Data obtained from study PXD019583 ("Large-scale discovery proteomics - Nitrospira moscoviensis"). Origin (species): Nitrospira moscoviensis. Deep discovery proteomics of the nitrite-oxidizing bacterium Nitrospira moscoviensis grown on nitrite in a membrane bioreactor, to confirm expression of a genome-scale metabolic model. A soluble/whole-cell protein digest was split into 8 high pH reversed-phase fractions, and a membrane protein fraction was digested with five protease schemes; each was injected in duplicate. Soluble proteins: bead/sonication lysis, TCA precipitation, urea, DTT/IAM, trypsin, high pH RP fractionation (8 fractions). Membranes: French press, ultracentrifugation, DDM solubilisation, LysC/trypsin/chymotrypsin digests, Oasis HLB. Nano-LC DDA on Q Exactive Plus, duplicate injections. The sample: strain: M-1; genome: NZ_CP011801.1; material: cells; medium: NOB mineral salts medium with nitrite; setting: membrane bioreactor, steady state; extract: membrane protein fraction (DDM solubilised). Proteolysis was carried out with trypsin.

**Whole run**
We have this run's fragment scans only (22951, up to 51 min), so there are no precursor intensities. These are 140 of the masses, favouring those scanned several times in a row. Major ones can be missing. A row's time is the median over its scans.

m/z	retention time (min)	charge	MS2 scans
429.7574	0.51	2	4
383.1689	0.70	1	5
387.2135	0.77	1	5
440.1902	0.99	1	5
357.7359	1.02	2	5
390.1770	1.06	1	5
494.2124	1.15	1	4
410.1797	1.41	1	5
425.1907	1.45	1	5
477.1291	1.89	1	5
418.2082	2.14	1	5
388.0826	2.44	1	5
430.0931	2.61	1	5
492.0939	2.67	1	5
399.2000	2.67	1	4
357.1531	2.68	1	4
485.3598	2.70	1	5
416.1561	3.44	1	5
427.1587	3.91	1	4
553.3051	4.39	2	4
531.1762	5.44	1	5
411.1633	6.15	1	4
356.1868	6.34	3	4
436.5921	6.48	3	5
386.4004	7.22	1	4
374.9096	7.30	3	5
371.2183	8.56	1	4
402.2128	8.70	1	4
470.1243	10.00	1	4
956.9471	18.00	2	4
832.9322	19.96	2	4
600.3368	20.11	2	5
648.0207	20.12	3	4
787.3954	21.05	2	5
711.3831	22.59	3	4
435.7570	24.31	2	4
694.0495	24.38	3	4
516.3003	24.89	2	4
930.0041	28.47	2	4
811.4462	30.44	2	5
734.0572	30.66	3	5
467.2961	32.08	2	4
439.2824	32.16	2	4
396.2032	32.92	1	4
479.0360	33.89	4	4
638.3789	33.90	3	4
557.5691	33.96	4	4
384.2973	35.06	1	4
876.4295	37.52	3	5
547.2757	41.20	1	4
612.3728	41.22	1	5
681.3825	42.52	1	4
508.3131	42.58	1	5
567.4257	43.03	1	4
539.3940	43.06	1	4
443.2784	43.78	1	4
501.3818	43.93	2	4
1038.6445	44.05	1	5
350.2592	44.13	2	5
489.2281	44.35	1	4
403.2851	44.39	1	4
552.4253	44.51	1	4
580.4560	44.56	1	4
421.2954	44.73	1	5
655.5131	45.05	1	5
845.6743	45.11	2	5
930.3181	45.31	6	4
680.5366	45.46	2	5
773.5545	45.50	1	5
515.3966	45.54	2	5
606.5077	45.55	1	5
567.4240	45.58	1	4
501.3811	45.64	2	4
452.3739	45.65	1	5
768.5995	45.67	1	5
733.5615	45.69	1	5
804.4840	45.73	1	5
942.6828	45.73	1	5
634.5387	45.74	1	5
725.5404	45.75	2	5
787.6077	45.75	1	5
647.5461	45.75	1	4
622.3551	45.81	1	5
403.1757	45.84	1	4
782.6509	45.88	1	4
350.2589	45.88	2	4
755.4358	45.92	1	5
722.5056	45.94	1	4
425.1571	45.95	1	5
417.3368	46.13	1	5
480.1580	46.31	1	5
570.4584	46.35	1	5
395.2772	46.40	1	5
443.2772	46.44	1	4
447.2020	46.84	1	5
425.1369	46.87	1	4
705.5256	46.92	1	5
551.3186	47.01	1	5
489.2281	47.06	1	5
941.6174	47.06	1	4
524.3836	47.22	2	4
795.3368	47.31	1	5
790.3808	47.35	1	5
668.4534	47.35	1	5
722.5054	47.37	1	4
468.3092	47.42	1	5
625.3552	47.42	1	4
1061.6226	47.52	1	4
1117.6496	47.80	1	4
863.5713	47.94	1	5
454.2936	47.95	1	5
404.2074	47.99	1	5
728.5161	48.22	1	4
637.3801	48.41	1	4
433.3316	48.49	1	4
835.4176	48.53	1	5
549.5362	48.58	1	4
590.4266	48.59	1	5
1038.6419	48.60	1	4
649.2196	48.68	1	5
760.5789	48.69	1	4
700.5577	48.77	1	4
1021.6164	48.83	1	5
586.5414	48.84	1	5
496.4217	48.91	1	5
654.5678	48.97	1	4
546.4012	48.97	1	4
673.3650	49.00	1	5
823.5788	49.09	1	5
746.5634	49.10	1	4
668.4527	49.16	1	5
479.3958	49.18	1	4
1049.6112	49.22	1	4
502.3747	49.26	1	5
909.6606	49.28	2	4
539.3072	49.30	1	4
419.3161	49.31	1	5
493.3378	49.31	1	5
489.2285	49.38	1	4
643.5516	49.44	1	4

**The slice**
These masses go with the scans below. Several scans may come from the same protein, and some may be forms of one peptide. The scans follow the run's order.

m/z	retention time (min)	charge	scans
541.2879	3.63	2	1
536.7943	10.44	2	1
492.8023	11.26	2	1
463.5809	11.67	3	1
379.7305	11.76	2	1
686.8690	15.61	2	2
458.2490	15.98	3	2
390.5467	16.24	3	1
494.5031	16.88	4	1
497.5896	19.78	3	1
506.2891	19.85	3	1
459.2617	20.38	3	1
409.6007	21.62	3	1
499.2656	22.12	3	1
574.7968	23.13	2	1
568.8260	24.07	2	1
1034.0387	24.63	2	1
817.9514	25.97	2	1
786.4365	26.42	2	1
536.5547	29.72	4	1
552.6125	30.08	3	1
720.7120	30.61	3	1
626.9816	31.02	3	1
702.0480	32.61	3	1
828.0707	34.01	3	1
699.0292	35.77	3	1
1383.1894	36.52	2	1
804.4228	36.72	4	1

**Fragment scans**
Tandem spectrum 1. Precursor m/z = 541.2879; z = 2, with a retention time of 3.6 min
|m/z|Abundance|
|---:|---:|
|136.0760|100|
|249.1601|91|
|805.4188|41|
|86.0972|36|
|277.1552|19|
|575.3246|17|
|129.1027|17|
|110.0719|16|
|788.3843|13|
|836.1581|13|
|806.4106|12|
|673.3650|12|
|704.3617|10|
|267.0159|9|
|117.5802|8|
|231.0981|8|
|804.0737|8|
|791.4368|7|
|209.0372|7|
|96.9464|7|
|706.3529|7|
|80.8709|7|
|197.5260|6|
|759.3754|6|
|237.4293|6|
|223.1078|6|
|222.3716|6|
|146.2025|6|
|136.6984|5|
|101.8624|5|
Labelled peaks:
m/z 575.32: y5
m/z 704.36: y6 +E
m/z 805.42: y7 +T
m/z 277.16: b2 +YI
m/z 788.38: y7-NH3
m/z 249.16: a2
m/z 231.10: internal TE
m/z 86.10: imm L/I
m/z 136.08: imm Y
Likeliest peptide: YITEGTRKN
Conf.: high
From: peptidylprolyl isomerase (NITMOv2_4628, A0A0K2GJH1)

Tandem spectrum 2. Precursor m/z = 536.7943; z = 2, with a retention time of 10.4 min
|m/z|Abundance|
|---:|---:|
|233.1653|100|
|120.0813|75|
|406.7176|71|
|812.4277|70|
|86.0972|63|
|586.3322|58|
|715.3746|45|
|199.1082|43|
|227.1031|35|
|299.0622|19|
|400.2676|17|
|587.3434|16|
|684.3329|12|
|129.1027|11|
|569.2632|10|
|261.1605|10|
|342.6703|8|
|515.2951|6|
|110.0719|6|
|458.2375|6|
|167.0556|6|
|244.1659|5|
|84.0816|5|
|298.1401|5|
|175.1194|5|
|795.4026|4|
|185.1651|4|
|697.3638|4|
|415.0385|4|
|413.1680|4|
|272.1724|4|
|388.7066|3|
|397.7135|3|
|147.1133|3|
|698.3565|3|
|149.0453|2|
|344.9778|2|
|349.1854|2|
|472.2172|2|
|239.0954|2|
Labelled peaks:
m/z 147.11: y1 +K
m/z 244.17: y2 +P
m/z 400.27: y3 +R
m/z 515.30: y4 +D
m/z 586.33: y5 +A
m/z 715.37: y6 +E
m/z 812.43: y7 +P
m/z 406.72: y7++
m/z 261.16: b2 +FI
m/z 129.10: y1-H2O
m/z 697.36: y6-H2O
m/z 349.19: y6-H2O++
m/z 795.40: y7-NH3
m/z 397.71: y7-H2O++
m/z 233.17: a2
m/z 199.11: internal PE-CO
m/z 227.10: internal PE
m/z 298.14: internal PEA
m/z 413.17: internal PEAD
m/z 472.22: internal EADR
m/z 84.08: imm K-NH3
m/z 86.10: imm L/I
m/z 120.08: imm F
Likeliest peptide: FIPEADRPK
Conf.: very high
From: Putative dihem cytochrome c (NITMOv2_3642, A0A0K2GGR8)

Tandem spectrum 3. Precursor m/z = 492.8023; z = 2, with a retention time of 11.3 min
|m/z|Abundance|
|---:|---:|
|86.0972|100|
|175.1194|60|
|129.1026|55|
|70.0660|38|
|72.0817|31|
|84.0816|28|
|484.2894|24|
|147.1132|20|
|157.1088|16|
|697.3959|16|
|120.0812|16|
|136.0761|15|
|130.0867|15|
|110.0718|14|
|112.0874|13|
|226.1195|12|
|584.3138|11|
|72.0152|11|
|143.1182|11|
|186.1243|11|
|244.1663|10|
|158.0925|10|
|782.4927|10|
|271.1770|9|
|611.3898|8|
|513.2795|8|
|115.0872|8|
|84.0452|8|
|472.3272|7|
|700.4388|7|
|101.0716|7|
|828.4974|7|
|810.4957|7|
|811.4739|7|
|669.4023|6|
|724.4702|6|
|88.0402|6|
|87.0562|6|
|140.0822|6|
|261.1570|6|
Labelled peaks:
m/z 175.12: y1 +R
m/z 472.33: y4 +ALL
m/z 700.44: y6 +VE
m/z 828.50: y7 +Q
m/z 513.28: b4
m/z 584.31: b5 +A
m/z 697.40: b6 +L
m/z 810.50: b7 +L
m/z 157.11: y1-H2O
m/z 158.09: y1-NH3
m/z 271.18: y2-NH3
m/z 811.47: y7-NH3
m/z 669.40: a6
m/z 782.49: a7
m/z 484.29: parent-NH3++
m/z 72.08: imm V
m/z 84.05: imm E-H2O
m/z 86.10: imm L/I
m/z 101.07: imm Q
m/z 112.09: imm R-NH3
Likeliest peptide: RQVEALLR
Conf.: very high
From: Ornithine carbamoyltransferase (argF, A0A0K2G776)

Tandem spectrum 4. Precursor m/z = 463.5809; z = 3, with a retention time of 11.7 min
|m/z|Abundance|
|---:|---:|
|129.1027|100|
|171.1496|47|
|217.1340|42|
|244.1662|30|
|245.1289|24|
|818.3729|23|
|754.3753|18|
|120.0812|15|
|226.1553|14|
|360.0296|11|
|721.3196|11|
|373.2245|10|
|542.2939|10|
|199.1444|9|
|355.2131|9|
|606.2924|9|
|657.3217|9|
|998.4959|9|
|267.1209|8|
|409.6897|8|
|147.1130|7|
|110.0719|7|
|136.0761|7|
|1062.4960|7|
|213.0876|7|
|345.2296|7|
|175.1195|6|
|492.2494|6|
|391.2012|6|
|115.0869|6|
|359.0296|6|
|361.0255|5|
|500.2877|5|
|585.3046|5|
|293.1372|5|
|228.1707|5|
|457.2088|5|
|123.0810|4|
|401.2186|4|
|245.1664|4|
Labelled peaks:
m/z 147.11: y1 +K
m/z 244.17: y2 +P
m/z 391.20: y3 +M(+15.99)
m/z 492.25: y4 +T
m/z 606.29: y5 +N
m/z 721.32: y6 +D
m/z 818.37: y7 +P
m/z 409.69: y7++
m/z 1062.50: y9 +PF
m/z 199.14: b2 +VV
m/z 129.10: y1-H2O
m/z 226.16: y2-H2O
m/z 542.29: y5-CH4SO
m/z 657.32: y6-CH4SO
m/z 754.38: y7-CH4SO
m/z 998.50: y9-CH4SO
m/z 171.15: a2
m/z 373.22: internal KPF
m/z 457.21: internal PFPD
m/z 120.08: imm F
Likeliest peptide: VVKPFPDNTM(+15.99)PK
Conf.: very high
From: Putative dihem cytochrome c (NITMOv2_3642, A0A0K2GGR8)

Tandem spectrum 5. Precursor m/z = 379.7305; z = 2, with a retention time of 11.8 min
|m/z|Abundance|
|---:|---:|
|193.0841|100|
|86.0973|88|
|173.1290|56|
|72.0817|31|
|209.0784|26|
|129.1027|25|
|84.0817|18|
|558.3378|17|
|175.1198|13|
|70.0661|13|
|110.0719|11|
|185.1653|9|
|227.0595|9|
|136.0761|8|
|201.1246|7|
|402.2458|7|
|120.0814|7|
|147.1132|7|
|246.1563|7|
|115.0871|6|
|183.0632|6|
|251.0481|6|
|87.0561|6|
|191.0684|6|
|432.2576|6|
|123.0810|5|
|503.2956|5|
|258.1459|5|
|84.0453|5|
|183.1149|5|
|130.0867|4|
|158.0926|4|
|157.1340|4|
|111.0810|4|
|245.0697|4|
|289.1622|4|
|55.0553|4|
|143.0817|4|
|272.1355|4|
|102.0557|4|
Labelled peaks:
m/z 175.12: y1 +R
m/z 289.16: y3 +GG
m/z 402.25: y4 +I
m/z 558.34: y6 +GV
m/z 201.12: b2 +SI
m/z 258.15: b3 +G
m/z 158.09: y1-NH3
m/z 272.14: y3-NH3
m/z 183.11: b2-H2O
m/z 173.13: a2
m/z 72.08: imm V
m/z 86.10: imm L/I
Likeliest peptide: SIGVIGGR
Conf.: moderate
From: Riboflavin biosynthesis protein RibD (ribD, A0A0K2GFG4), if the peptide is right

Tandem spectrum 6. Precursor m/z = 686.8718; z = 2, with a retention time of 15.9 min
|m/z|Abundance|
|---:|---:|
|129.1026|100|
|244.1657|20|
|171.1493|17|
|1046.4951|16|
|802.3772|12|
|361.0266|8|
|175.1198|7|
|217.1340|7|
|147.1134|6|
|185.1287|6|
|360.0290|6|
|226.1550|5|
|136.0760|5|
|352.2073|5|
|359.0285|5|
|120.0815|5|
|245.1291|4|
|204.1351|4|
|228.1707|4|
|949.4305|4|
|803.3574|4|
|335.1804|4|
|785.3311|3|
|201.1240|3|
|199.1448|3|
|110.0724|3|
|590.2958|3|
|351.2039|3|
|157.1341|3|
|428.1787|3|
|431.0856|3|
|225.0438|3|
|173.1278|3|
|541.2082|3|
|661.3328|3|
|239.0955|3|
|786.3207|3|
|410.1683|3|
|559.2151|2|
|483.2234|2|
Relative to scan 4, the neutral mass is about 15.99 Da lighter. Shared peaks include scan 4's b2, y1 and y2. Shifted by that mass: that scan's y5 to 590.30, y7 to 802.38, y9 to 1046.50.
Labelled peaks:
m/z 147.11: y1 +K
m/z 244.17: y2 +P
m/z 590.30: y5 +NTM
m/z 802.38: y7 +PD
m/z 949.43: y8 +F
m/z 1046.50: y9 +P
m/z 199.14: b2 +VV
m/z 129.10: y1-H2O
m/z 226.16: y2-H2O
m/z 171.15: a2
m/z 428.18: internal PDNT
m/z 559.22: internal PDNTM
m/z 120.08: imm F
Likeliest peptide: VVKPFPDNTMPK
Conf.: very high
From: Putative dihem cytochrome c (NITMOv2_3642, A0A0K2GGR8)

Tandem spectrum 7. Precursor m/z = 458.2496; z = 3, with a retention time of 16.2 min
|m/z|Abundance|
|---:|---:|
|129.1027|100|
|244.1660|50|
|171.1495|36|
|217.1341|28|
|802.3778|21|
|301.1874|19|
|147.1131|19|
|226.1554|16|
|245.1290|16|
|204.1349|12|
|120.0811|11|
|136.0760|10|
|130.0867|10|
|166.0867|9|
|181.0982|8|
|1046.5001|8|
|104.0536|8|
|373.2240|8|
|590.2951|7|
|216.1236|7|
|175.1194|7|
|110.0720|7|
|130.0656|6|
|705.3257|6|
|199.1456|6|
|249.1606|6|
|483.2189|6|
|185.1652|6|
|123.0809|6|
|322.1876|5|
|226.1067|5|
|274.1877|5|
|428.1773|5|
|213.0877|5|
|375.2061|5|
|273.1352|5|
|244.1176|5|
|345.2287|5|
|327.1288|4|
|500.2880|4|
Same neutral mass as scan 6, in a different charge state and at about the same time. Recurring here: that scan's b2, y1, y2, y5, y7 and y9.
Labelled peaks:
m/z 147.11: y1 +K
m/z 244.17: y2 +P
m/z 375.21: y3 +M
m/z 590.30: y5 +NT
m/z 705.33: y6 +D
m/z 802.38: y7 +P
m/z 1046.50: y9 +PF
m/z 199.15: b2 +VV
m/z 129.10: y1-H2O
m/z 130.09: y1-NH3
m/z 226.16: y2-H2O
m/z 204.13: b4-NH3++
m/z 171.15: a2
m/z 327.13: internal PDN
m/z 373.22: internal KPF
m/z 428.18: internal PDNT
m/z 104.05: imm M
m/z 120.08: imm F
Likeliest peptide: VVKPFPDNTMPK
Conf.: very high
From: Putative dihem cytochrome c (NITMOv2_3642, A0A0K2GGR8)

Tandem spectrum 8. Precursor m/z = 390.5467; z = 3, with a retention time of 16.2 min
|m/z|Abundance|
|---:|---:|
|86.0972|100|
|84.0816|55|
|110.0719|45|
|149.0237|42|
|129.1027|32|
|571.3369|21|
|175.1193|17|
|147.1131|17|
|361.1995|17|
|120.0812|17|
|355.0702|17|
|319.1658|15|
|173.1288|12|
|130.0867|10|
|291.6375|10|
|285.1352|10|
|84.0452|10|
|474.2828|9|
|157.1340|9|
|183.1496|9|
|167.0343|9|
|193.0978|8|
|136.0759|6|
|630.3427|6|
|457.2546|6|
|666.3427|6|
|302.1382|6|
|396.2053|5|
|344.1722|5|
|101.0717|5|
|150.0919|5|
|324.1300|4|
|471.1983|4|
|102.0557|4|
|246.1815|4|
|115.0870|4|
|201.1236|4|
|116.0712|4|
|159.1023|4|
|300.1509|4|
Labelled peaks:
m/z 175.12: y1 +R
m/z 361.20: y2 +W
m/z 474.28: y3 +L
m/z 571.34: y4 +P
m/z 300.15: b5++
m/z 344.17: y2-NH3
m/z 457.25: y3-NH3
m/z 396.21: b3-NH3
m/z 291.64: b5-NH3++
m/z 285.14: internal FH
m/z 324.13: internal HAD
m/z 471.20: internal FHAD
m/z 84.08: imm K-NH3
m/z 86.10: imm L/I
m/z 110.07: imm H
m/z 120.08: imm F
Likeliest peptide: KFHADPLWR
Conf.: very high
From: Mannosylglycerate hydrolase MGH1-like glycoside hydrolase domain-containing protein (NITMOv2_0996, A0A0K2G902)

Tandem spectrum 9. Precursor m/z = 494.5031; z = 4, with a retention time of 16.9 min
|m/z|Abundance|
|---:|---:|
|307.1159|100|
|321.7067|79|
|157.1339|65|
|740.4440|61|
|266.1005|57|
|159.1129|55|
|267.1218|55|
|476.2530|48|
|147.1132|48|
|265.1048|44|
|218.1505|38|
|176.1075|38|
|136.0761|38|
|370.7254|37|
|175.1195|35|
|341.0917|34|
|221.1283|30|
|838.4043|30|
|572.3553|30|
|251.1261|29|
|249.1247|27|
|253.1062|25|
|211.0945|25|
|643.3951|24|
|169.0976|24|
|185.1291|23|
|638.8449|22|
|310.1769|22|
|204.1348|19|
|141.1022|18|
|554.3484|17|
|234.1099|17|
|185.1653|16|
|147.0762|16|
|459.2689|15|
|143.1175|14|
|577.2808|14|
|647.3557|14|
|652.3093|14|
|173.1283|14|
Labelled peaks:
m/z 147.11: y1 +K
m/z 204.13: y2 +G
m/z 185.13: b2 +AL
m/z 157.13: a2
m/z 136.08: imm Y
Likeliest peptide: ALLANNKDHLSHYYMGK
Conf.: low
From: Peptidase M48 domain-containing protein (NITMOv2_1069, A0A0K2G986), if the peptide is right

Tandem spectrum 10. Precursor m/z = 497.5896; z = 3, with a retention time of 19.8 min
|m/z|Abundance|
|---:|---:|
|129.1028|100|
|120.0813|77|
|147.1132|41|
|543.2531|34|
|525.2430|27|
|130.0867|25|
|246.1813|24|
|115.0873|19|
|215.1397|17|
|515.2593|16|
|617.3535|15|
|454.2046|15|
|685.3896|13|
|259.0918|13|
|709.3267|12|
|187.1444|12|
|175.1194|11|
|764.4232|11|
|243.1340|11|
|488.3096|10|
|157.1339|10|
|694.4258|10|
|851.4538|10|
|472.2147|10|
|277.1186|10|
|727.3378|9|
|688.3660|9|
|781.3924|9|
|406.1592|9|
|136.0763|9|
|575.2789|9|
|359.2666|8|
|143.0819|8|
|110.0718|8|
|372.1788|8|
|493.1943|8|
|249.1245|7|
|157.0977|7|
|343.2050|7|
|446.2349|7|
Labelled peaks:
m/z 147.11: y1 +K
m/z 246.18: y2 +V
m/z 359.27: y3 +I
m/z 488.31: y4 +E
m/z 617.35: y5 +E
m/z 764.42: y6 +F
m/z 851.45: y7 +S
m/z 472.21: b4
m/z 543.25: b5 +A
m/z 727.34: b7 +PS
m/z 129.10: y1-H2O
m/z 130.09: y1-NH3
m/z 454.20: b4-H2O
m/z 525.24: b5-H2O
m/z 709.33: b7-H2O
m/z 515.26: a5
m/z 215.14: internal EI-CO
m/z 243.13: internal EI
m/z 249.12: internal FE-CO
m/z 259.09: internal EE
m/z 277.12: internal FE
m/z 372.18: internal EEI
m/z 406.16: internal FEE
m/z 493.19: internal SFEE
m/z 120.08: imm F
Likeliest peptide: EGREAPSFEEIVK
Conf.: very high
From: Putative dihem cytochrome c (NITMOv2_3642, A0A0K2GGR8)

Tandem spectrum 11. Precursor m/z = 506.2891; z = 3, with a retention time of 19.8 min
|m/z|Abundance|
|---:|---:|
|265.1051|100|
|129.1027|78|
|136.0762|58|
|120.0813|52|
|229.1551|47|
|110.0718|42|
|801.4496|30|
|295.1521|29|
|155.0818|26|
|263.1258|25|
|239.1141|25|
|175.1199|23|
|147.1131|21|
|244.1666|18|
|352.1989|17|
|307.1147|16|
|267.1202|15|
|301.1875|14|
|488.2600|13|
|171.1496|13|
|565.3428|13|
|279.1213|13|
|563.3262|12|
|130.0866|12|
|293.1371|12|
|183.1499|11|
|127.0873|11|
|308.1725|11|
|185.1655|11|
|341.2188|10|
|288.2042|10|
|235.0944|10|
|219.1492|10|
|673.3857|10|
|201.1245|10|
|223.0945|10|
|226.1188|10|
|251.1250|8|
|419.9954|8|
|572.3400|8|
Labelled peaks:
m/z 147.11: y1 +K
m/z 244.17: y2 +P
m/z 301.19: y3 +G
m/z 572.34: y6 +GTI
m/z 673.39: y7 +T
m/z 801.45: y9 +GA
m/z 239.11: b2 +HT
m/z 352.20: b3 +I
m/z 129.10: y1-H2O
m/z 130.09: y1-NH3
m/z 488.26: b5-H2O
m/z 226.12: internal PGA
m/z 110.07: imm H
Likeliest peptide: HTIPGIPGATGTIGPK
Conf.: very high
From: Putative dihem cytochrome c (NITMOv2_3642, A0A0K2GGR8)

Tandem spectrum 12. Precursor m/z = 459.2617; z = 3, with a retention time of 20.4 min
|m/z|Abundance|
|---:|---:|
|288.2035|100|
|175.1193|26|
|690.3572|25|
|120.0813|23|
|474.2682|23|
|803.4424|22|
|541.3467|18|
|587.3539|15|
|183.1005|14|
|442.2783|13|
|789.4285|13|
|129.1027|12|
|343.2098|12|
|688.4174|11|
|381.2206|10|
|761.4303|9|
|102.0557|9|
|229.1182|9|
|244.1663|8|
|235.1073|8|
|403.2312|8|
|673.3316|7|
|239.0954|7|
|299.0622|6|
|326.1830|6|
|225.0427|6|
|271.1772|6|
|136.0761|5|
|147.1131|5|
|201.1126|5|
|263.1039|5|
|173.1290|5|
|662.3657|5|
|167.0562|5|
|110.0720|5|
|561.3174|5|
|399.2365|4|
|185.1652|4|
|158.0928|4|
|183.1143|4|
Labelled peaks:
m/z 175.12: y1 +R
m/z 288.20: y2 +I
m/z 403.23: y3 +D
m/z 474.27: y4 +A
m/z 587.35: y5 +I
m/z 561.32: b4
m/z 690.36: b5 +E
m/z 789.43: b6 +V
m/z 158.09: y1-NH3
m/z 271.18: y2-NH3
m/z 673.33: b5-NH3
m/z 662.37: a5
m/z 761.43: a6
m/z 229.12: internal EV
m/z 102.06: imm E
m/z 120.08: imm F
Likeliest peptide: KRFEEVIADIR
Conf.: very high
From: peptidylprolyl isomerase (NITMOv2_4628, A0A0K2GJH1)
Apparently also in the isolation window: INFVVPAR (2+), giving y3 343.21, y4 442.28, y5 541.35, y6 688.42

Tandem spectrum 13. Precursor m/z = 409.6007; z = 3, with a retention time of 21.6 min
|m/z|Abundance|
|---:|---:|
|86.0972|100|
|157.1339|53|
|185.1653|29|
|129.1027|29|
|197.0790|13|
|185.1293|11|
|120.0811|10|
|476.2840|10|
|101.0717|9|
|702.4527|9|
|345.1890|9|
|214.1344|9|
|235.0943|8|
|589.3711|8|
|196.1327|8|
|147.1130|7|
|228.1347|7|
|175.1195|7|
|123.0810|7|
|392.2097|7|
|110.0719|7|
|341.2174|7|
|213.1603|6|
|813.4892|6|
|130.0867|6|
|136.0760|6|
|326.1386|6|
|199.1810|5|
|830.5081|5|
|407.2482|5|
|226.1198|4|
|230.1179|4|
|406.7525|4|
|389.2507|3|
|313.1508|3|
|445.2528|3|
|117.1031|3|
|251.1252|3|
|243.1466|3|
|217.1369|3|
Labelled peaks:
m/z 147.11: y1 +K
m/z 389.25: y3 +NK
m/z 476.28: y4 +S
m/z 589.37: y5 +L
m/z 702.45: y6 +L
m/z 830.51: y7 +Q
m/z 185.13: b2 +AI
m/z 129.10: y1-H2O
m/z 130.09: y1-NH3
m/z 813.49: y7-NH3
m/z 406.75: y7-H2O++
m/z 407.25: y7-NH3++
m/z 157.13: a2
m/z 185.17: internal LV-CO
m/z 213.16: internal LV
m/z 228.13: internal VQ
m/z 243.15: internal NK
m/z 341.22: internal LVQ
m/z 86.10: imm L/I
m/z 101.07: imm Q
Likeliest peptide: AILVQLLSNKK
Conf.: very high
From: Ornithine carbamoyltransferase (argF, A0A0K2G776)

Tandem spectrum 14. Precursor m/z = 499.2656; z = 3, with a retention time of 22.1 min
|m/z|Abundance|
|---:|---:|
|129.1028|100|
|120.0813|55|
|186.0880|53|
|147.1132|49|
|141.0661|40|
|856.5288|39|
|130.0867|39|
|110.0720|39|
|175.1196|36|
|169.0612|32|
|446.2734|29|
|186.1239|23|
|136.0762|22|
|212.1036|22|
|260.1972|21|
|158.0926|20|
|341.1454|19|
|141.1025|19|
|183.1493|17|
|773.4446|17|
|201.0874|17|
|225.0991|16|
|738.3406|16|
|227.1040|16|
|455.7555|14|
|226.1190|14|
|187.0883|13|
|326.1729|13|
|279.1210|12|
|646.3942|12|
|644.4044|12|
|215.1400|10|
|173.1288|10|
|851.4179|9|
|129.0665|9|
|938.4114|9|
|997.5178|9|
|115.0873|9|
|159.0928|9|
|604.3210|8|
Labelled peaks:
m/z 147.11: y1 +K
m/z 260.20: y2 +L
m/z 644.40: y6
m/z 773.44: y7 +E
m/z 455.76: y8++ +H
m/z 186.09: b2 +AN
m/z 129.10: y1-H2O
m/z 130.09: y1-NH3
m/z 169.06: b2-NH3
m/z 158.09: a2
m/z 110.07: imm H
Likeliest peptide: ANAEISHEAAELLK
Conf.: very high
From: Lipoprotein (NITMOv2_2897, A0A0K2GEC4)

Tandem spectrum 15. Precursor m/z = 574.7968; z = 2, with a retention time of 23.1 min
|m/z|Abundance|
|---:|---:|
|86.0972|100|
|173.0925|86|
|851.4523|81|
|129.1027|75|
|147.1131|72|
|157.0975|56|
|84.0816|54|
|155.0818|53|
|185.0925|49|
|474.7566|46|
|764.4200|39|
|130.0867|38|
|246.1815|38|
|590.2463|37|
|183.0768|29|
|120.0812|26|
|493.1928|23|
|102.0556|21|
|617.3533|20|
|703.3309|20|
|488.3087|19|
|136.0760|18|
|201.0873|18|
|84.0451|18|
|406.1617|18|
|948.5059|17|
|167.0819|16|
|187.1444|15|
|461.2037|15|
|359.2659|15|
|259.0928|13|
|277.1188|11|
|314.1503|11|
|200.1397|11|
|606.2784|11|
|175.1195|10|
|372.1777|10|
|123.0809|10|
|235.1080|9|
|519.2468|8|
Relative to scan 10, this peptide measures about 342.17 Da lighter. The peaks in common include scan 10's y1, y2, y3, y4, y5, y6 and y7. Shifted by that mass: scan 10's b5 to 201.09 (b2 here).
Labelled peaks:
m/z 147.11: y1 +K
m/z 246.18: y2 +V
m/z 359.27: y3 +I
m/z 488.31: y4 +E
m/z 617.35: y5 +E
m/z 764.42: y6 +F
m/z 851.45: y7 +S
m/z 948.51: y8 +P
m/z 474.76: y8++
m/z 201.09: b2 +EA
m/z 129.10: y1-H2O
m/z 130.09: y1-NH3
m/z 183.08: b2-H2O
m/z 102.06: a1
m/z 173.09: a2
m/z 157.10: internal PS-CO
m/z 167.08: internal PS-H2O
m/z 185.09: internal PS
m/z 235.11: internal SF
m/z 259.09: internal EE
m/z 277.12: internal FE
m/z 372.18: internal EEI
m/z 406.16: internal FEE
m/z 461.20: internal PSFE
m/z 493.19: internal SFEE
m/z 519.25: internal FEEI
m/z 590.25: internal PSFEE
m/z 703.33: internal PSFEEI
m/z 84.05: imm E-H2O
m/z 84.08: imm K-NH3
m/z 86.10: imm L/I
m/z 120.08: imm F
Likeliest peptide: EAPSFEEIVK
Conf.: very high
From: Putative dihem cytochrome c (NITMOv2_3642, A0A0K2GGR8)

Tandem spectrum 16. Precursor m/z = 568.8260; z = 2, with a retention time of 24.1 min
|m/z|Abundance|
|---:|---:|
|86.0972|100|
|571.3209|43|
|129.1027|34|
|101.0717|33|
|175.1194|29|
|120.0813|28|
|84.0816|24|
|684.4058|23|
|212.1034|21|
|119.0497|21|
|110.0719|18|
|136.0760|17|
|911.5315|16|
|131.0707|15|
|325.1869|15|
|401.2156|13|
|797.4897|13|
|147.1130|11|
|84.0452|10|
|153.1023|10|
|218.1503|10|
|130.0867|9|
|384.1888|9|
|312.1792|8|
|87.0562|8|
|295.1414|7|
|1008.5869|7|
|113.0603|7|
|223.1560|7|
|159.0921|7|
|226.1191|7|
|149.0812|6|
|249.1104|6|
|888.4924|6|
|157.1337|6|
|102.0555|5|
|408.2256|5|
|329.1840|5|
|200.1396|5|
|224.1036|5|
Labelled peaks:
m/z 175.12: y1 +R
m/z 401.22: y3 +PE
m/z 571.32: y5 +GL
m/z 684.41: y6 +L
m/z 797.49: y7 +L
m/z 911.53: y8 +N
m/z 1008.59: y9 +P
m/z 226.12: b2 +(+57.02)-AP
m/z 384.19: y3-NH3
m/z 101.07: a1
m/z 212.10: internal PN
m/z 325.19: internal PNL
m/z 84.05: imm E-H2O
m/z 86.10: imm L/I
m/z 87.06: imm N
m/z 102.06: imm E
Likeliest peptide: (+57.02)-APNLLGLPER
Conf.: high
From: Putative dihem cytochrome c (NITMOv2_3642, A0A0K2GGR8)

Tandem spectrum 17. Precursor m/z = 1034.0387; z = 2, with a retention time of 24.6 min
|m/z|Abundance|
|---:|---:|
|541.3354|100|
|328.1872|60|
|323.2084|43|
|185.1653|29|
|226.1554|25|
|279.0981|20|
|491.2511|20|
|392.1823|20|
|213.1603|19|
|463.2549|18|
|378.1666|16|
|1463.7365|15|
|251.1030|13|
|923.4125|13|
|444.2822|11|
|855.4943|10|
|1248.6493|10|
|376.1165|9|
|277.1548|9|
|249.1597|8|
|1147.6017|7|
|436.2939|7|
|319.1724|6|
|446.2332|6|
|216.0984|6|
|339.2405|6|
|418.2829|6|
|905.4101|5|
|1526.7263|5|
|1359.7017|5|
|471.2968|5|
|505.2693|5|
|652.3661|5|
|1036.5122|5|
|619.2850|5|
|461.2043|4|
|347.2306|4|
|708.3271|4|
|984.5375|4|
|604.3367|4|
Labelled peaks:
m/z 347.23: y3 +KIS
m/z 444.28: y4 +P
m/z 541.34: y5 +P
m/z 855.49: y8 +GKE
m/z 984.54: y9 +E
m/z 1147.60: y10 +Y
m/z 1248.65: y11 +T
m/z 1463.74: y13 +SQ
m/z 213.16: b2 +IV
m/z 328.19: b3 +D
m/z 491.25: b4 +Y
m/z 604.34: b5 +L
m/z 652.37: y6-H2O
m/z 185.17: a2
m/z 463.25: a4
m/z 216.10: internal SQ
m/z 226.16: internal PK
m/z 249.16: internal YL-CO
m/z 251.10: internal DY-CO
m/z 277.15: internal YL
m/z 279.10: internal DY
m/z 323.21: internal PPK
m/z 339.24: internal PKI
m/z 378.17: internal VDY
m/z 392.18: internal DYL
m/z 436.29: internal PPKI
Likeliest peptide: IVDYLSQTYEGKEPPKIS
Conf.: very high
From: Putative dihem cytochrome c (NITMOv2_3642, A0A0K2GGR8)

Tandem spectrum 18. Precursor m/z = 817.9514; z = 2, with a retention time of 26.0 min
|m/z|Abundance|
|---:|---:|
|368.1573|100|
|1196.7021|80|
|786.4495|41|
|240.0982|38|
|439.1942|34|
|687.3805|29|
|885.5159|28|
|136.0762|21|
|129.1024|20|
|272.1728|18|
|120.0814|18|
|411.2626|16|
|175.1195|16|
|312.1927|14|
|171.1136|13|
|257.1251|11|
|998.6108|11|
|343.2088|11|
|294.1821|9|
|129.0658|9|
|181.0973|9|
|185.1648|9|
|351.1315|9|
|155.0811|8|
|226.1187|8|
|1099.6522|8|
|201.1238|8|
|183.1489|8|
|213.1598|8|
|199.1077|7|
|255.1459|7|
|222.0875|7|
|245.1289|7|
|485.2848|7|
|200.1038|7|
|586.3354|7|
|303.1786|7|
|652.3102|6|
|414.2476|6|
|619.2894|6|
Labelled peaks:
m/z 175.12: y1 +R
m/z 272.17: y2 +P
m/z 343.21: y3 +A
m/z 414.25: y4 +A
m/z 485.28: y5 +A
m/z 586.34: y6 +T
m/z 687.38: y7 +T
m/z 786.45: y8 +V
m/z 885.52: y9 +V
m/z 998.61: y10 +L
m/z 1099.65: y11 +T
m/z 1196.70: y12 +P
m/z 240.10: b2 +(-17.03)-QQ
m/z 368.16: b3 +Q
m/z 439.19: b4 +A
m/z 255.15: y2-NH3
m/z 222.09: b2-H2O
m/z 351.13: b3-NH3
m/z 619.29: b6-H2O
m/z 171.11: internal PT-CO
m/z 181.10: internal PT-H2O
m/z 185.16: internal LV-CO
m/z 199.11: internal PT
m/z 200.10: internal QA
m/z 201.12: internal VT
m/z 213.16: internal LV
m/z 257.13: internal QQ
m/z 294.18: internal PTL-H2O
m/z 312.19: internal PTL
m/z 411.26: internal PTLV
Likeliest peptide: (-17.03)-QQQAPTLVVTTAAAPR
Conf.: very high
From: Riboflavin biosynthesis protein RibD (ribD, A0A0K2GFG4)

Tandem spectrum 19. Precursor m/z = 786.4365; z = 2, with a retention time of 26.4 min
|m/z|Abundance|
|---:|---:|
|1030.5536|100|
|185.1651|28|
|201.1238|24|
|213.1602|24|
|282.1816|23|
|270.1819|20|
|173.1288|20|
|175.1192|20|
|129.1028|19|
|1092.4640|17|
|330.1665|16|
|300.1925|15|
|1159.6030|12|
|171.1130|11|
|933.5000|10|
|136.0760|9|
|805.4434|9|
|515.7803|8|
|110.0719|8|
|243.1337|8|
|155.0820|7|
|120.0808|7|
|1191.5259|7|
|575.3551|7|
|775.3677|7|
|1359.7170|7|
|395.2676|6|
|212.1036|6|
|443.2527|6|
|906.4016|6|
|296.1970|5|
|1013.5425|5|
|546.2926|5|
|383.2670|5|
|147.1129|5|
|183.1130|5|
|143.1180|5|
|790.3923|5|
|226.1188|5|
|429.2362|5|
Labelled peaks:
m/z 175.12: y1 +R
m/z 575.36: y5
m/z 805.44: y7 +TE
m/z 933.50: y9 +GA
m/z 1030.55: y10 +P
m/z 515.78: y10++
m/z 1159.60: y11 +E
m/z 1359.72: y13 +SL
m/z 213.16: b2 +VL
m/z 300.19: b3 +S
m/z 282.18: b3-H2O
m/z 395.27: b4-H2O
m/z 185.17: a2
m/z 155.08: internal PG
m/z 173.13: internal LS-CO
m/z 183.11: internal LS-H2O
m/z 201.12: internal LS
m/z 226.12: internal PGA
m/z 243.13: internal LE
m/z 330.17: internal SLE
m/z 443.25: internal LSLE
Likeliest peptide: VLSLEPGATETVSLR
Conf.: very high
From: Mannosylglycerate hydrolase MGH1-like glycoside hydrolase domain-containing protein (NITMOv2_0996, A0A0K2G902)

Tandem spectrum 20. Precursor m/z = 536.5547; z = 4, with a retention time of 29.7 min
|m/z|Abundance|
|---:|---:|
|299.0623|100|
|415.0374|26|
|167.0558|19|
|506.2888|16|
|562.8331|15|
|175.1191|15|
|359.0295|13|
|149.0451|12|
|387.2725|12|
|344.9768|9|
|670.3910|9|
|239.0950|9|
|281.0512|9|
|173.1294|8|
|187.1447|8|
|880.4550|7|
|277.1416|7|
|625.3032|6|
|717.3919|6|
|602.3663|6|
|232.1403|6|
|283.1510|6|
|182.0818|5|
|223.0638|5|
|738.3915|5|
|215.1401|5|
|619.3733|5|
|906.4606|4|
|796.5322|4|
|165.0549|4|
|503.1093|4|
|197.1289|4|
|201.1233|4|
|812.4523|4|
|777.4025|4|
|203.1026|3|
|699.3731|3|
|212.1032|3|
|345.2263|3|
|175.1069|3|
Labelled peaks:
m/z 175.12: y1 +R
m/z 387.27: y3 +IV
m/z 670.39: y6 +PAD
m/z 506.29: y9++ +GQR
m/z 562.83: y10++ +I
m/z 619.37: y11++ +L
m/z 203.10: b2 +TT
m/z 906.46: b8
m/z 812.45: b15-H2O++
m/z 175.11: a2
Likeliest peptide: TTVKEFAELIGQRPADIVR
Conf.: high
From: Translation initiation factor IF-2 (infB, A0A0K2GJQ7)

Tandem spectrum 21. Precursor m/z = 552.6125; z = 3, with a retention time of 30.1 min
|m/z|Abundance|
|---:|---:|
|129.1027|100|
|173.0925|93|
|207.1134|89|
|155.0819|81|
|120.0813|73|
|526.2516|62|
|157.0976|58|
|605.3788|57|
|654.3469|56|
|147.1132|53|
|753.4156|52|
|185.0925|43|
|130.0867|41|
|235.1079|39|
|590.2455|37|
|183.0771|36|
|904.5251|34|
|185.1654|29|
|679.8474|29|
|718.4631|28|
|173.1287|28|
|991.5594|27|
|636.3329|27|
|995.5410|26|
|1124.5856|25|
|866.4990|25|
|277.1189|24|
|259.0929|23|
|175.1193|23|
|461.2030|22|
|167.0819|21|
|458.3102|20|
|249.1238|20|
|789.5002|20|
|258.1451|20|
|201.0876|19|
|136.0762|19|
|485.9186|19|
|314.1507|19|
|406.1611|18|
Against scan 15, the neutral mass is about 507.24 Da heavier. Shared peaks include scan 15's b2 and y1. Moved by the same mass: that scan's y2 to 753.42 (y6 here), y3 to 866.50 (y7 here), y4 to 995.54 (y8 here), y5 to 1124.59 (y9 here).
Labelled peaks:
m/z 147.11: y1 +K
m/z 526.25: y4 +SYE
m/z 654.35: y5 +K
m/z 753.42: y6 +V
m/z 866.50: y7 +I
m/z 995.54: y8 +E
m/z 1124.59: y9 +E
m/z 636.33: y10++ +F
m/z 679.85: y11++ +S
m/z 485.92: y12+++ +P
m/z 201.09: b2 +EA
m/z 129.10: y1-H2O
m/z 130.09: y1-NH3
m/z 258.15: y2-H2O
m/z 183.08: b2-H2O
m/z 173.09: a2
m/z 157.10: internal PS-CO
m/z 167.08: internal PS-H2O
m/z 185.09: internal PS
m/z 207.11: internal SF-CO
m/z 235.11: internal SF
m/z 249.12: internal FE-CO
m/z 259.09: internal EE
m/z 277.12: internal FE
m/z 406.16: internal FEE
m/z 461.20: internal PSFE
m/z 590.25: internal PSFEE
m/z 120.08: imm F
m/z 136.08: imm Y
Likeliest peptide: EAPSFEEIVKSYEK
Conf.: very high
From: Putative dihem cytochrome c (NITMOv2_3642, A0A0K2GGR8)
Apparently also in the isolation window: LSDALFVLAR (2+), giving y1 175.12, y4 458.31, y5 605.38, y6 718.46, y7 789.50, y8 904.53, y9 991.56

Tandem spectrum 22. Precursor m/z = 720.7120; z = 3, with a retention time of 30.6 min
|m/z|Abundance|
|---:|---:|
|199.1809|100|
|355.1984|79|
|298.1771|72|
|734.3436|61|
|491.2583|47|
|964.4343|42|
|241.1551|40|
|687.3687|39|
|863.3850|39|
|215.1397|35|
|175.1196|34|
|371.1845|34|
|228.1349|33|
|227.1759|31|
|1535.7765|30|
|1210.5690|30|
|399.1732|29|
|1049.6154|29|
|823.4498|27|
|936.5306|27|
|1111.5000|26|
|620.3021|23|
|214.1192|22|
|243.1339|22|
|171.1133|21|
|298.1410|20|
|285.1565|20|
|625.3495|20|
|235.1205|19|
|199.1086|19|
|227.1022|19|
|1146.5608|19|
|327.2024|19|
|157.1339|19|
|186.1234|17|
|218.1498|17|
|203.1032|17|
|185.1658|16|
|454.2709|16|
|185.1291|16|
Labelled peaks:
m/z 175.12: y1 +R
m/z 491.26: y4 +TNT
m/z 620.30: y5 +E
m/z 734.34: y6 +N
m/z 863.39: y7 +E
m/z 964.43: y8 +T
m/z 1111.50: y9 +F
m/z 1535.78: y13
m/z 227.18: b2 +LL
m/z 625.35: b6
m/z 823.45: b8 +PT
m/z 936.53: b9 +L
m/z 1049.62: b10 +L
m/z 199.18: a2
m/z 171.11: internal PT-CO
m/z 199.11: internal PT
m/z 215.14: internal TL
m/z 235.12: internal HP
Likeliest peptide: LLFGGHPTLLFTENETNTR
Conf.: very high
From: Mannosylglycerate hydrolase MGH1-like glycoside hydrolase domain-containing protein (NITMOv2_0996, A0A0K2G902)

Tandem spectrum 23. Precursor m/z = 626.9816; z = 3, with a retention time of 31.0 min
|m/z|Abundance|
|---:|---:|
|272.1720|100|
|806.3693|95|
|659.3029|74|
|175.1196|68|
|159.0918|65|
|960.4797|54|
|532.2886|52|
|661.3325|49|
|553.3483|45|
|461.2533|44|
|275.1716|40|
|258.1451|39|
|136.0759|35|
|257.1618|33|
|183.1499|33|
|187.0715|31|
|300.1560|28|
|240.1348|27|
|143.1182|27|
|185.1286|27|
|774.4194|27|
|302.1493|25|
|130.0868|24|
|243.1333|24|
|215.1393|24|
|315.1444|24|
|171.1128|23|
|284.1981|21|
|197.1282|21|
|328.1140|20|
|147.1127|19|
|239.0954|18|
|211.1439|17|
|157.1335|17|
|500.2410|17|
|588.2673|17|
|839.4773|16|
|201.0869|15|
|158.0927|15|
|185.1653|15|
Labelled peaks:
m/z 147.11: y1 +K
m/z 275.17: y2 +Q
m/z 461.25: y3 +W
m/z 532.29: y4 +A
m/z 661.33: y5 +E
m/z 774.42: y6 +I
m/z 960.48: y8 +GE
m/z 257.16: b2 +KQ
m/z 588.27: b5 +SDE
m/z 659.30: b6 +A
m/z 806.37: b7 +F
m/z 130.09: y1-NH3
m/z 258.15: y2-NH3
m/z 240.13: b2-NH3
m/z 143.12: internal LG-CO
m/z 171.11: internal LG
m/z 187.07: internal GE
m/z 201.09: internal EA
m/z 215.14: internal EI-CO
m/z 243.13: internal EI
m/z 300.16: internal LGE
m/z 315.14: internal WQ
m/z 159.09: imm W
Likeliest peptide: KQSDEAFLGEIEAWQK
Conf.: very high
From: Uncharacterized protein (NITMOv2_0502, A0A0K2G7L3)

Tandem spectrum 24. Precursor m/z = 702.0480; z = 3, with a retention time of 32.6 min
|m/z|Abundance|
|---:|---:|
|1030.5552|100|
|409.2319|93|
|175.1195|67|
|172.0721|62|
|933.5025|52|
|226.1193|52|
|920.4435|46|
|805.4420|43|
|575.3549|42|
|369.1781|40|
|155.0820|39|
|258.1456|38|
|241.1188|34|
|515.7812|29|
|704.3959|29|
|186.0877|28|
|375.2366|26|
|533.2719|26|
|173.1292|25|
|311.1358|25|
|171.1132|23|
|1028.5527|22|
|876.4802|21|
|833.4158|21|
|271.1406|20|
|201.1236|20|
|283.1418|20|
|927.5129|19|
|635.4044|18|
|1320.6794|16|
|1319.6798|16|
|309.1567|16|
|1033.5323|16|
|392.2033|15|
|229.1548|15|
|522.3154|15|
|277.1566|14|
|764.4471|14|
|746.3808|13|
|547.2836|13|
Compared with scan 19, this peptide measures about 532.26 Da heavier. Shared peaks include that scan's y1, y5, y7, y9, y10 and y10++.
Labelled peaks:
m/z 175.12: y1 +R
m/z 375.24: y3 +SL
m/z 575.35: y5 +TV
m/z 704.40: y6 +E
m/z 805.44: y7 +T
m/z 876.48: y8 +A
m/z 933.50: y9 +G
m/z 1030.56: y10 +P
m/z 515.78: y10++
m/z 171.11: b2 +VA
m/z 533.27: b5 +AQY
m/z 226.12: internal PGA
m/z 271.14: internal AAQ
Likeliest peptide: VAAQYVLSLEPGATETVSLR
Conf.: very high
From: Mannosylglycerate hydrolase MGH1-like glycoside hydrolase domain-containing protein (NITMOv2_0996, A0A0K2G902)

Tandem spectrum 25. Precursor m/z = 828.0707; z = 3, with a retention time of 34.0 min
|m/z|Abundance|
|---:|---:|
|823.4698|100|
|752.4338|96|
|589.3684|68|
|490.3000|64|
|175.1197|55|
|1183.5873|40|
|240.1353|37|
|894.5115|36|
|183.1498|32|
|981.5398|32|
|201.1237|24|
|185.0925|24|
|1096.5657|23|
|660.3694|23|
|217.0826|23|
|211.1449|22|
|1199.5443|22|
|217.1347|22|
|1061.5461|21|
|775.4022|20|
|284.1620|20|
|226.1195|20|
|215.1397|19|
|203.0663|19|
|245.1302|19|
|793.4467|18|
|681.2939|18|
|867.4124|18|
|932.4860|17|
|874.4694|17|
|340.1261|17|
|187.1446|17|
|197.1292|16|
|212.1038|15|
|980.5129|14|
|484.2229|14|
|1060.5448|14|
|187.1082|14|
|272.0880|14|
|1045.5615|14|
Labelled peaks:
m/z 175.12: y1 +R
m/z 490.30: y4 +TTL
m/z 589.37: y5 +V
m/z 752.43: y6 +Y
m/z 823.47: y7 +A
m/z 894.51: y8 +A
m/z 981.54: y9 +S
m/z 1096.57: y10 +D
m/z 1199.54: b10
m/z 240.14: b2-H2O
m/z 187.11: internal VS
m/z 187.14: internal TL-CO
m/z 197.13: internal TL-H2O
m/z 201.12: internal VT
m/z 203.07: internal SD
m/z 212.10: internal NP
m/z 215.14: internal TL
m/z 217.08: internal TD
m/z 217.13: internal PF-CO
m/z 245.13: internal PF
m/z 681.29: internal PFGYTD
Likeliest peptide: EKFNPFGYTDVSDSAAYVTTLR selected as M+1
Conf.: high
From: Uncharacterized protein (NITMOv2_0502, A0A0K2G7L3)

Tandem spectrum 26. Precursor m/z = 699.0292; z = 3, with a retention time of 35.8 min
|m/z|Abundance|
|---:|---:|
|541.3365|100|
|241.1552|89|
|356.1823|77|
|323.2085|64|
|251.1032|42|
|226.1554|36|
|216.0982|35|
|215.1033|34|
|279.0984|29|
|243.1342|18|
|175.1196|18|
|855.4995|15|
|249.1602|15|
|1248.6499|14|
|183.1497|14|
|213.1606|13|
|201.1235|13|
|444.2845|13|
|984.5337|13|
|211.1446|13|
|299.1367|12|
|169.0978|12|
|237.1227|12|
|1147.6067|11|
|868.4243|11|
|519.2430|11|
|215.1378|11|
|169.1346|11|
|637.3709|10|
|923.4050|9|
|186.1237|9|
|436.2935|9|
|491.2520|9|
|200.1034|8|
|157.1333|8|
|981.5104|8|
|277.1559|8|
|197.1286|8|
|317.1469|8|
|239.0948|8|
Relative to scan 17, this peptide measures about 28.00 Da heavier. The peaks in common include scan 17's y4, y5, y8, y9, y10 and y11. Shifted by that mass: that scan's b3 to 356.18, b4 to 519.24.
Labelled peaks:
m/z 444.28: y4
m/z 541.34: y5 +P
m/z 855.50: y8 +GKE
m/z 984.53: y9 +E
m/z 1147.61: y10 +Y
m/z 1248.65: y11 +T
m/z 241.16: b2 +(+27.99)-IV
m/z 356.18: b3 +D
m/z 519.24: b4 +Y
m/z 201.12: y2-H2O
m/z 213.16: a2
m/z 491.25: a4
m/z 186.12: internal GK
m/z 215.10: internal VD
m/z 216.10: internal SQ
m/z 226.16: internal PK
m/z 249.16: internal YL-CO
m/z 251.10: internal DY-CO
m/z 277.16: internal YL
m/z 279.10: internal DY
m/z 299.14: internal SQT-H2O
m/z 317.15: internal SQT
m/z 323.21: internal PPK
m/z 436.29: internal PPKI
Likeliest peptide: (+27.99)-IVDYLSQTYEGKEPPKIS
Conf.: high
From: Putative dihem cytochrome c (NITMOv2_3642, A0A0K2GGR8)

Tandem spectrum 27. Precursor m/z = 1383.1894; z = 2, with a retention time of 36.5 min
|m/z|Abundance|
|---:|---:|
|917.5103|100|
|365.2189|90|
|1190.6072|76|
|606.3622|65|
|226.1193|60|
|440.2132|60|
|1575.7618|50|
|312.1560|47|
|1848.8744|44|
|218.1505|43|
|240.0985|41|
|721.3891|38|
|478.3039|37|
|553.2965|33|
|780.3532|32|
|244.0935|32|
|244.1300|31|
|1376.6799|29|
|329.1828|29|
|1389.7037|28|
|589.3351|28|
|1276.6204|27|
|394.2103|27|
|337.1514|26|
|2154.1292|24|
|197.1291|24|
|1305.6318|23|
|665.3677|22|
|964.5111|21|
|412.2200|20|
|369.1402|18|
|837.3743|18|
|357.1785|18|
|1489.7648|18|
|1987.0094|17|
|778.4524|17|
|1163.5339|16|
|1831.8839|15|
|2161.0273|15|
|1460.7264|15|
Labelled peaks:
m/z 218.15: y2 +AK
m/z 365.22: y3 +F
m/z 478.30: y4 +I
m/z 606.36: y5 +Q
m/z 721.39: y6 +D
m/z 917.51: y8 +PV
m/z 1190.61: y11 +GSE
m/z 1305.63: y12 +D
m/z 1376.68: y13 +A
m/z 1489.76: y14 +L
m/z 2154.13: y22
m/z 240.10: b2 +(-17.03)-QQ
m/z 369.14: b3 +E
m/z 780.35: b7
m/z 837.37: b8 +G
m/z 1163.53: b12
m/z 1276.62: b13 +L
m/z 1389.70: b14 +L
m/z 1575.76: b16 +AD
m/z 1848.87: b19 +GSE
m/z 589.34: y5-NH3
m/z 197.13: internal PV
m/z 226.12: internal PAG
m/z 244.09: internal DQ
m/z 244.13: internal DK
m/z 312.16: internal PVD
m/z 357.18: internal DQI
m/z 394.21: internal PAGPA
m/z 412.22: internal DKPA
m/z 440.21: internal PVDQ
m/z 553.30: internal PVDQI
Likeliest peptide: (-17.03)-QQEDKPAGPASALLADGSEPVDQIFAK
Conf.: very high
From: Putative dihem cytochrome c (NITMOv2_3642, A0A0K2GGR8)

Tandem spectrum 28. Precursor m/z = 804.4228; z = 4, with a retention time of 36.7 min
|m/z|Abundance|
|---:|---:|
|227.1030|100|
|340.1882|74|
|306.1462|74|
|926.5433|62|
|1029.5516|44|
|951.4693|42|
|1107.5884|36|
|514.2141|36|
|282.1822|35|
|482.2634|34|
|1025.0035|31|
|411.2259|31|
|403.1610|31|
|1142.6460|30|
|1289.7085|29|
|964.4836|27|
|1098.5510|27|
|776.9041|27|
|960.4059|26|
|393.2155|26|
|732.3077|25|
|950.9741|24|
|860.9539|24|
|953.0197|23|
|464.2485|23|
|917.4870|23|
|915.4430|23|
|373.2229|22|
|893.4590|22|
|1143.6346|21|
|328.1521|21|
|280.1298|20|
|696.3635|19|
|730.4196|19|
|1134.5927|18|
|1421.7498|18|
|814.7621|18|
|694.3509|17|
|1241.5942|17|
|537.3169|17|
Labelled peaks:
m/z 306.15: y2 +TW
m/z 732.31: b7
m/z 960.41: b9 +PM
m/z 1241.59: b12 +PAI
m/z 950.97: b18++
m/z 1107.59: b21++ +LSL
m/z 403.16: y3-H2O
m/z 951.47: b18++ isotope
Likeliest peptide: GTNDKESPMPAIHKPPISLSLPELAAVDTW
Conf.: low
From: Putative dihem cytochrome c (NITMOv2_3642, A0A0K2GGR8), if the peptide is right

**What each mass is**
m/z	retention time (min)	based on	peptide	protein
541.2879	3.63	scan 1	YITEGTRKN	peptidylprolyl isomerase (A0A0K2GJH1)
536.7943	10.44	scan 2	FIPEADRPK	Putative dihem cytochrome c (A0A0K2GGR8)
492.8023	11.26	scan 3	RQVEALLR	argF
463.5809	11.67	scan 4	VVKPFPDNTM(+15.99)PK	Putative dihem cytochrome c (A0A0K2GGR8)
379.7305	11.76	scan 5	SIGVIGGR (uncertain)	ribD, if the peptide is right
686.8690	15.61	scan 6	VVKPFPDNTMPK	Putative dihem cytochrome c (A0A0K2GGR8)
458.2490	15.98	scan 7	VVKPFPDNTMPK	Putative dihem cytochrome c (A0A0K2GGR8)
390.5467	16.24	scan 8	KFHADPLWR	Mannosylglycerate hydrolase MGH1-like glycoside hydrolase domain-containing protein (A0A0K2G902)
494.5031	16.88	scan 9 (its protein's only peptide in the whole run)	ALLANNKDHLSHYYMGK (uncertain)	Peptidase M48 domain-containing protein (A0A0K2G986), if the peptide is right (rests on one peptide)
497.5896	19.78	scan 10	EGREAPSFEEIVK	Putative dihem cytochrome c (A0A0K2GGR8)
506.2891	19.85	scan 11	HTIPGIPGATGTIGPK	Putative dihem cytochrome c (A0A0K2GGR8)
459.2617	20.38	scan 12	KRFEEVIADIR	peptidylprolyl isomerase (A0A0K2GJH1)
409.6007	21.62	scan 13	AILVQLLSNKK	argF
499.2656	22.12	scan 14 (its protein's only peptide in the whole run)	ANAEISHEAAELLK	Lipoprotein (A0A0K2GEC4) (rests on one peptide)
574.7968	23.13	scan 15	EAPSFEEIVK	Putative dihem cytochrome c (A0A0K2GGR8)
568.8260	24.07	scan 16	(+57.02)-APNLLGLPER	Putative dihem cytochrome c (A0A0K2GGR8)
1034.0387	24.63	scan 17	IVDYLSQTYEGKEPPKIS	Putative dihem cytochrome c (A0A0K2GGR8)
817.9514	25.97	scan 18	(-17.03)-QQQAPTLVVTTAAAPR	ribD
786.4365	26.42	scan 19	VLSLEPGATETVSLR	Mannosylglycerate hydrolase MGH1-like glycoside hydrolase domain-containing protein (A0A0K2G902)
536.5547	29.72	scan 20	TTVKEFAELIGQRPADIVR	infB
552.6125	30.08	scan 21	EAPSFEEIVKSYEK	Putative dihem cytochrome c (A0A0K2GGR8)
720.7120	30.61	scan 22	LLFGGHPTLLFTENETNTR	Mannosylglycerate hydrolase MGH1-like glycoside hydrolase domain-containing protein (A0A0K2G902)
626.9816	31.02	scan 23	KQSDEAFLGEIEAWQK	Uncharacterized protein (A0A0K2G7L3)
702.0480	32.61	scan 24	VAAQYVLSLEPGATETVSLR	Mannosylglycerate hydrolase MGH1-like glycoside hydrolase domain-containing protein (A0A0K2G902)
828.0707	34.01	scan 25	EKFNPFGYTDVSDSAAYVTTLR selected as M+1	Uncharacterized protein (A0A0K2G7L3)
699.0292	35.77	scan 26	(+27.99)-IVDYLSQTYEGKEPPKIS	Putative dihem cytochrome c (A0A0K2GGR8)
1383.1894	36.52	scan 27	(-17.03)-QQEDKPAGPASALLADGSEPVDQIFAK	Putative dihem cytochrome c (A0A0K2GGR8)
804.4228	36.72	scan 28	GTNDKESPMPAIHKPPISLSLPELAAVDTW (uncertain)	Putative dihem cytochrome c (A0A0K2GGR8), if the peptide is right

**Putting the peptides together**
- Scans 1 and 12: 2 peptides of peptidylprolyl isomerase (NITMOv2_4628, A0A0K2GJH1). These scans cover residues 261-271 and 284-292 of its 292 residues.
- Scans 2, 4, 6, 7, 10, 11, 15, 16, 17, 21, 26 and 27: 9 peptides of Putative dihem cytochrome c (NITMOv2_3642, A0A0K2GGR8). These scans cover residues 181-190, 283-335, 342-357, 395-406 and 420-437 of its 437 residues. Scan 28 may belong here too.
- Scans 3 and 13: 2 peptides of Ornithine carbamoyltransferase (argF, A0A0K2G776). These scans cover residues 27-34 and 312-322 of its 325 residues.
- Scans 8, 19, 22 and 24: 4 peptides of Mannosylglycerate hydrolase MGH1-like glycoside hydrolase domain-containing protein (NITMOv2_0996, A0A0K2G902). These scans cover residues 256-274, 311-330 and 846-854 of its 892 residues.
- Scans 23 and 25: 2 peptides of Uncharacterized protein (NITMOv2_0502, A0A0K2G7L3). These scans cover residues 44-65 and 70-85 of its 89 residues.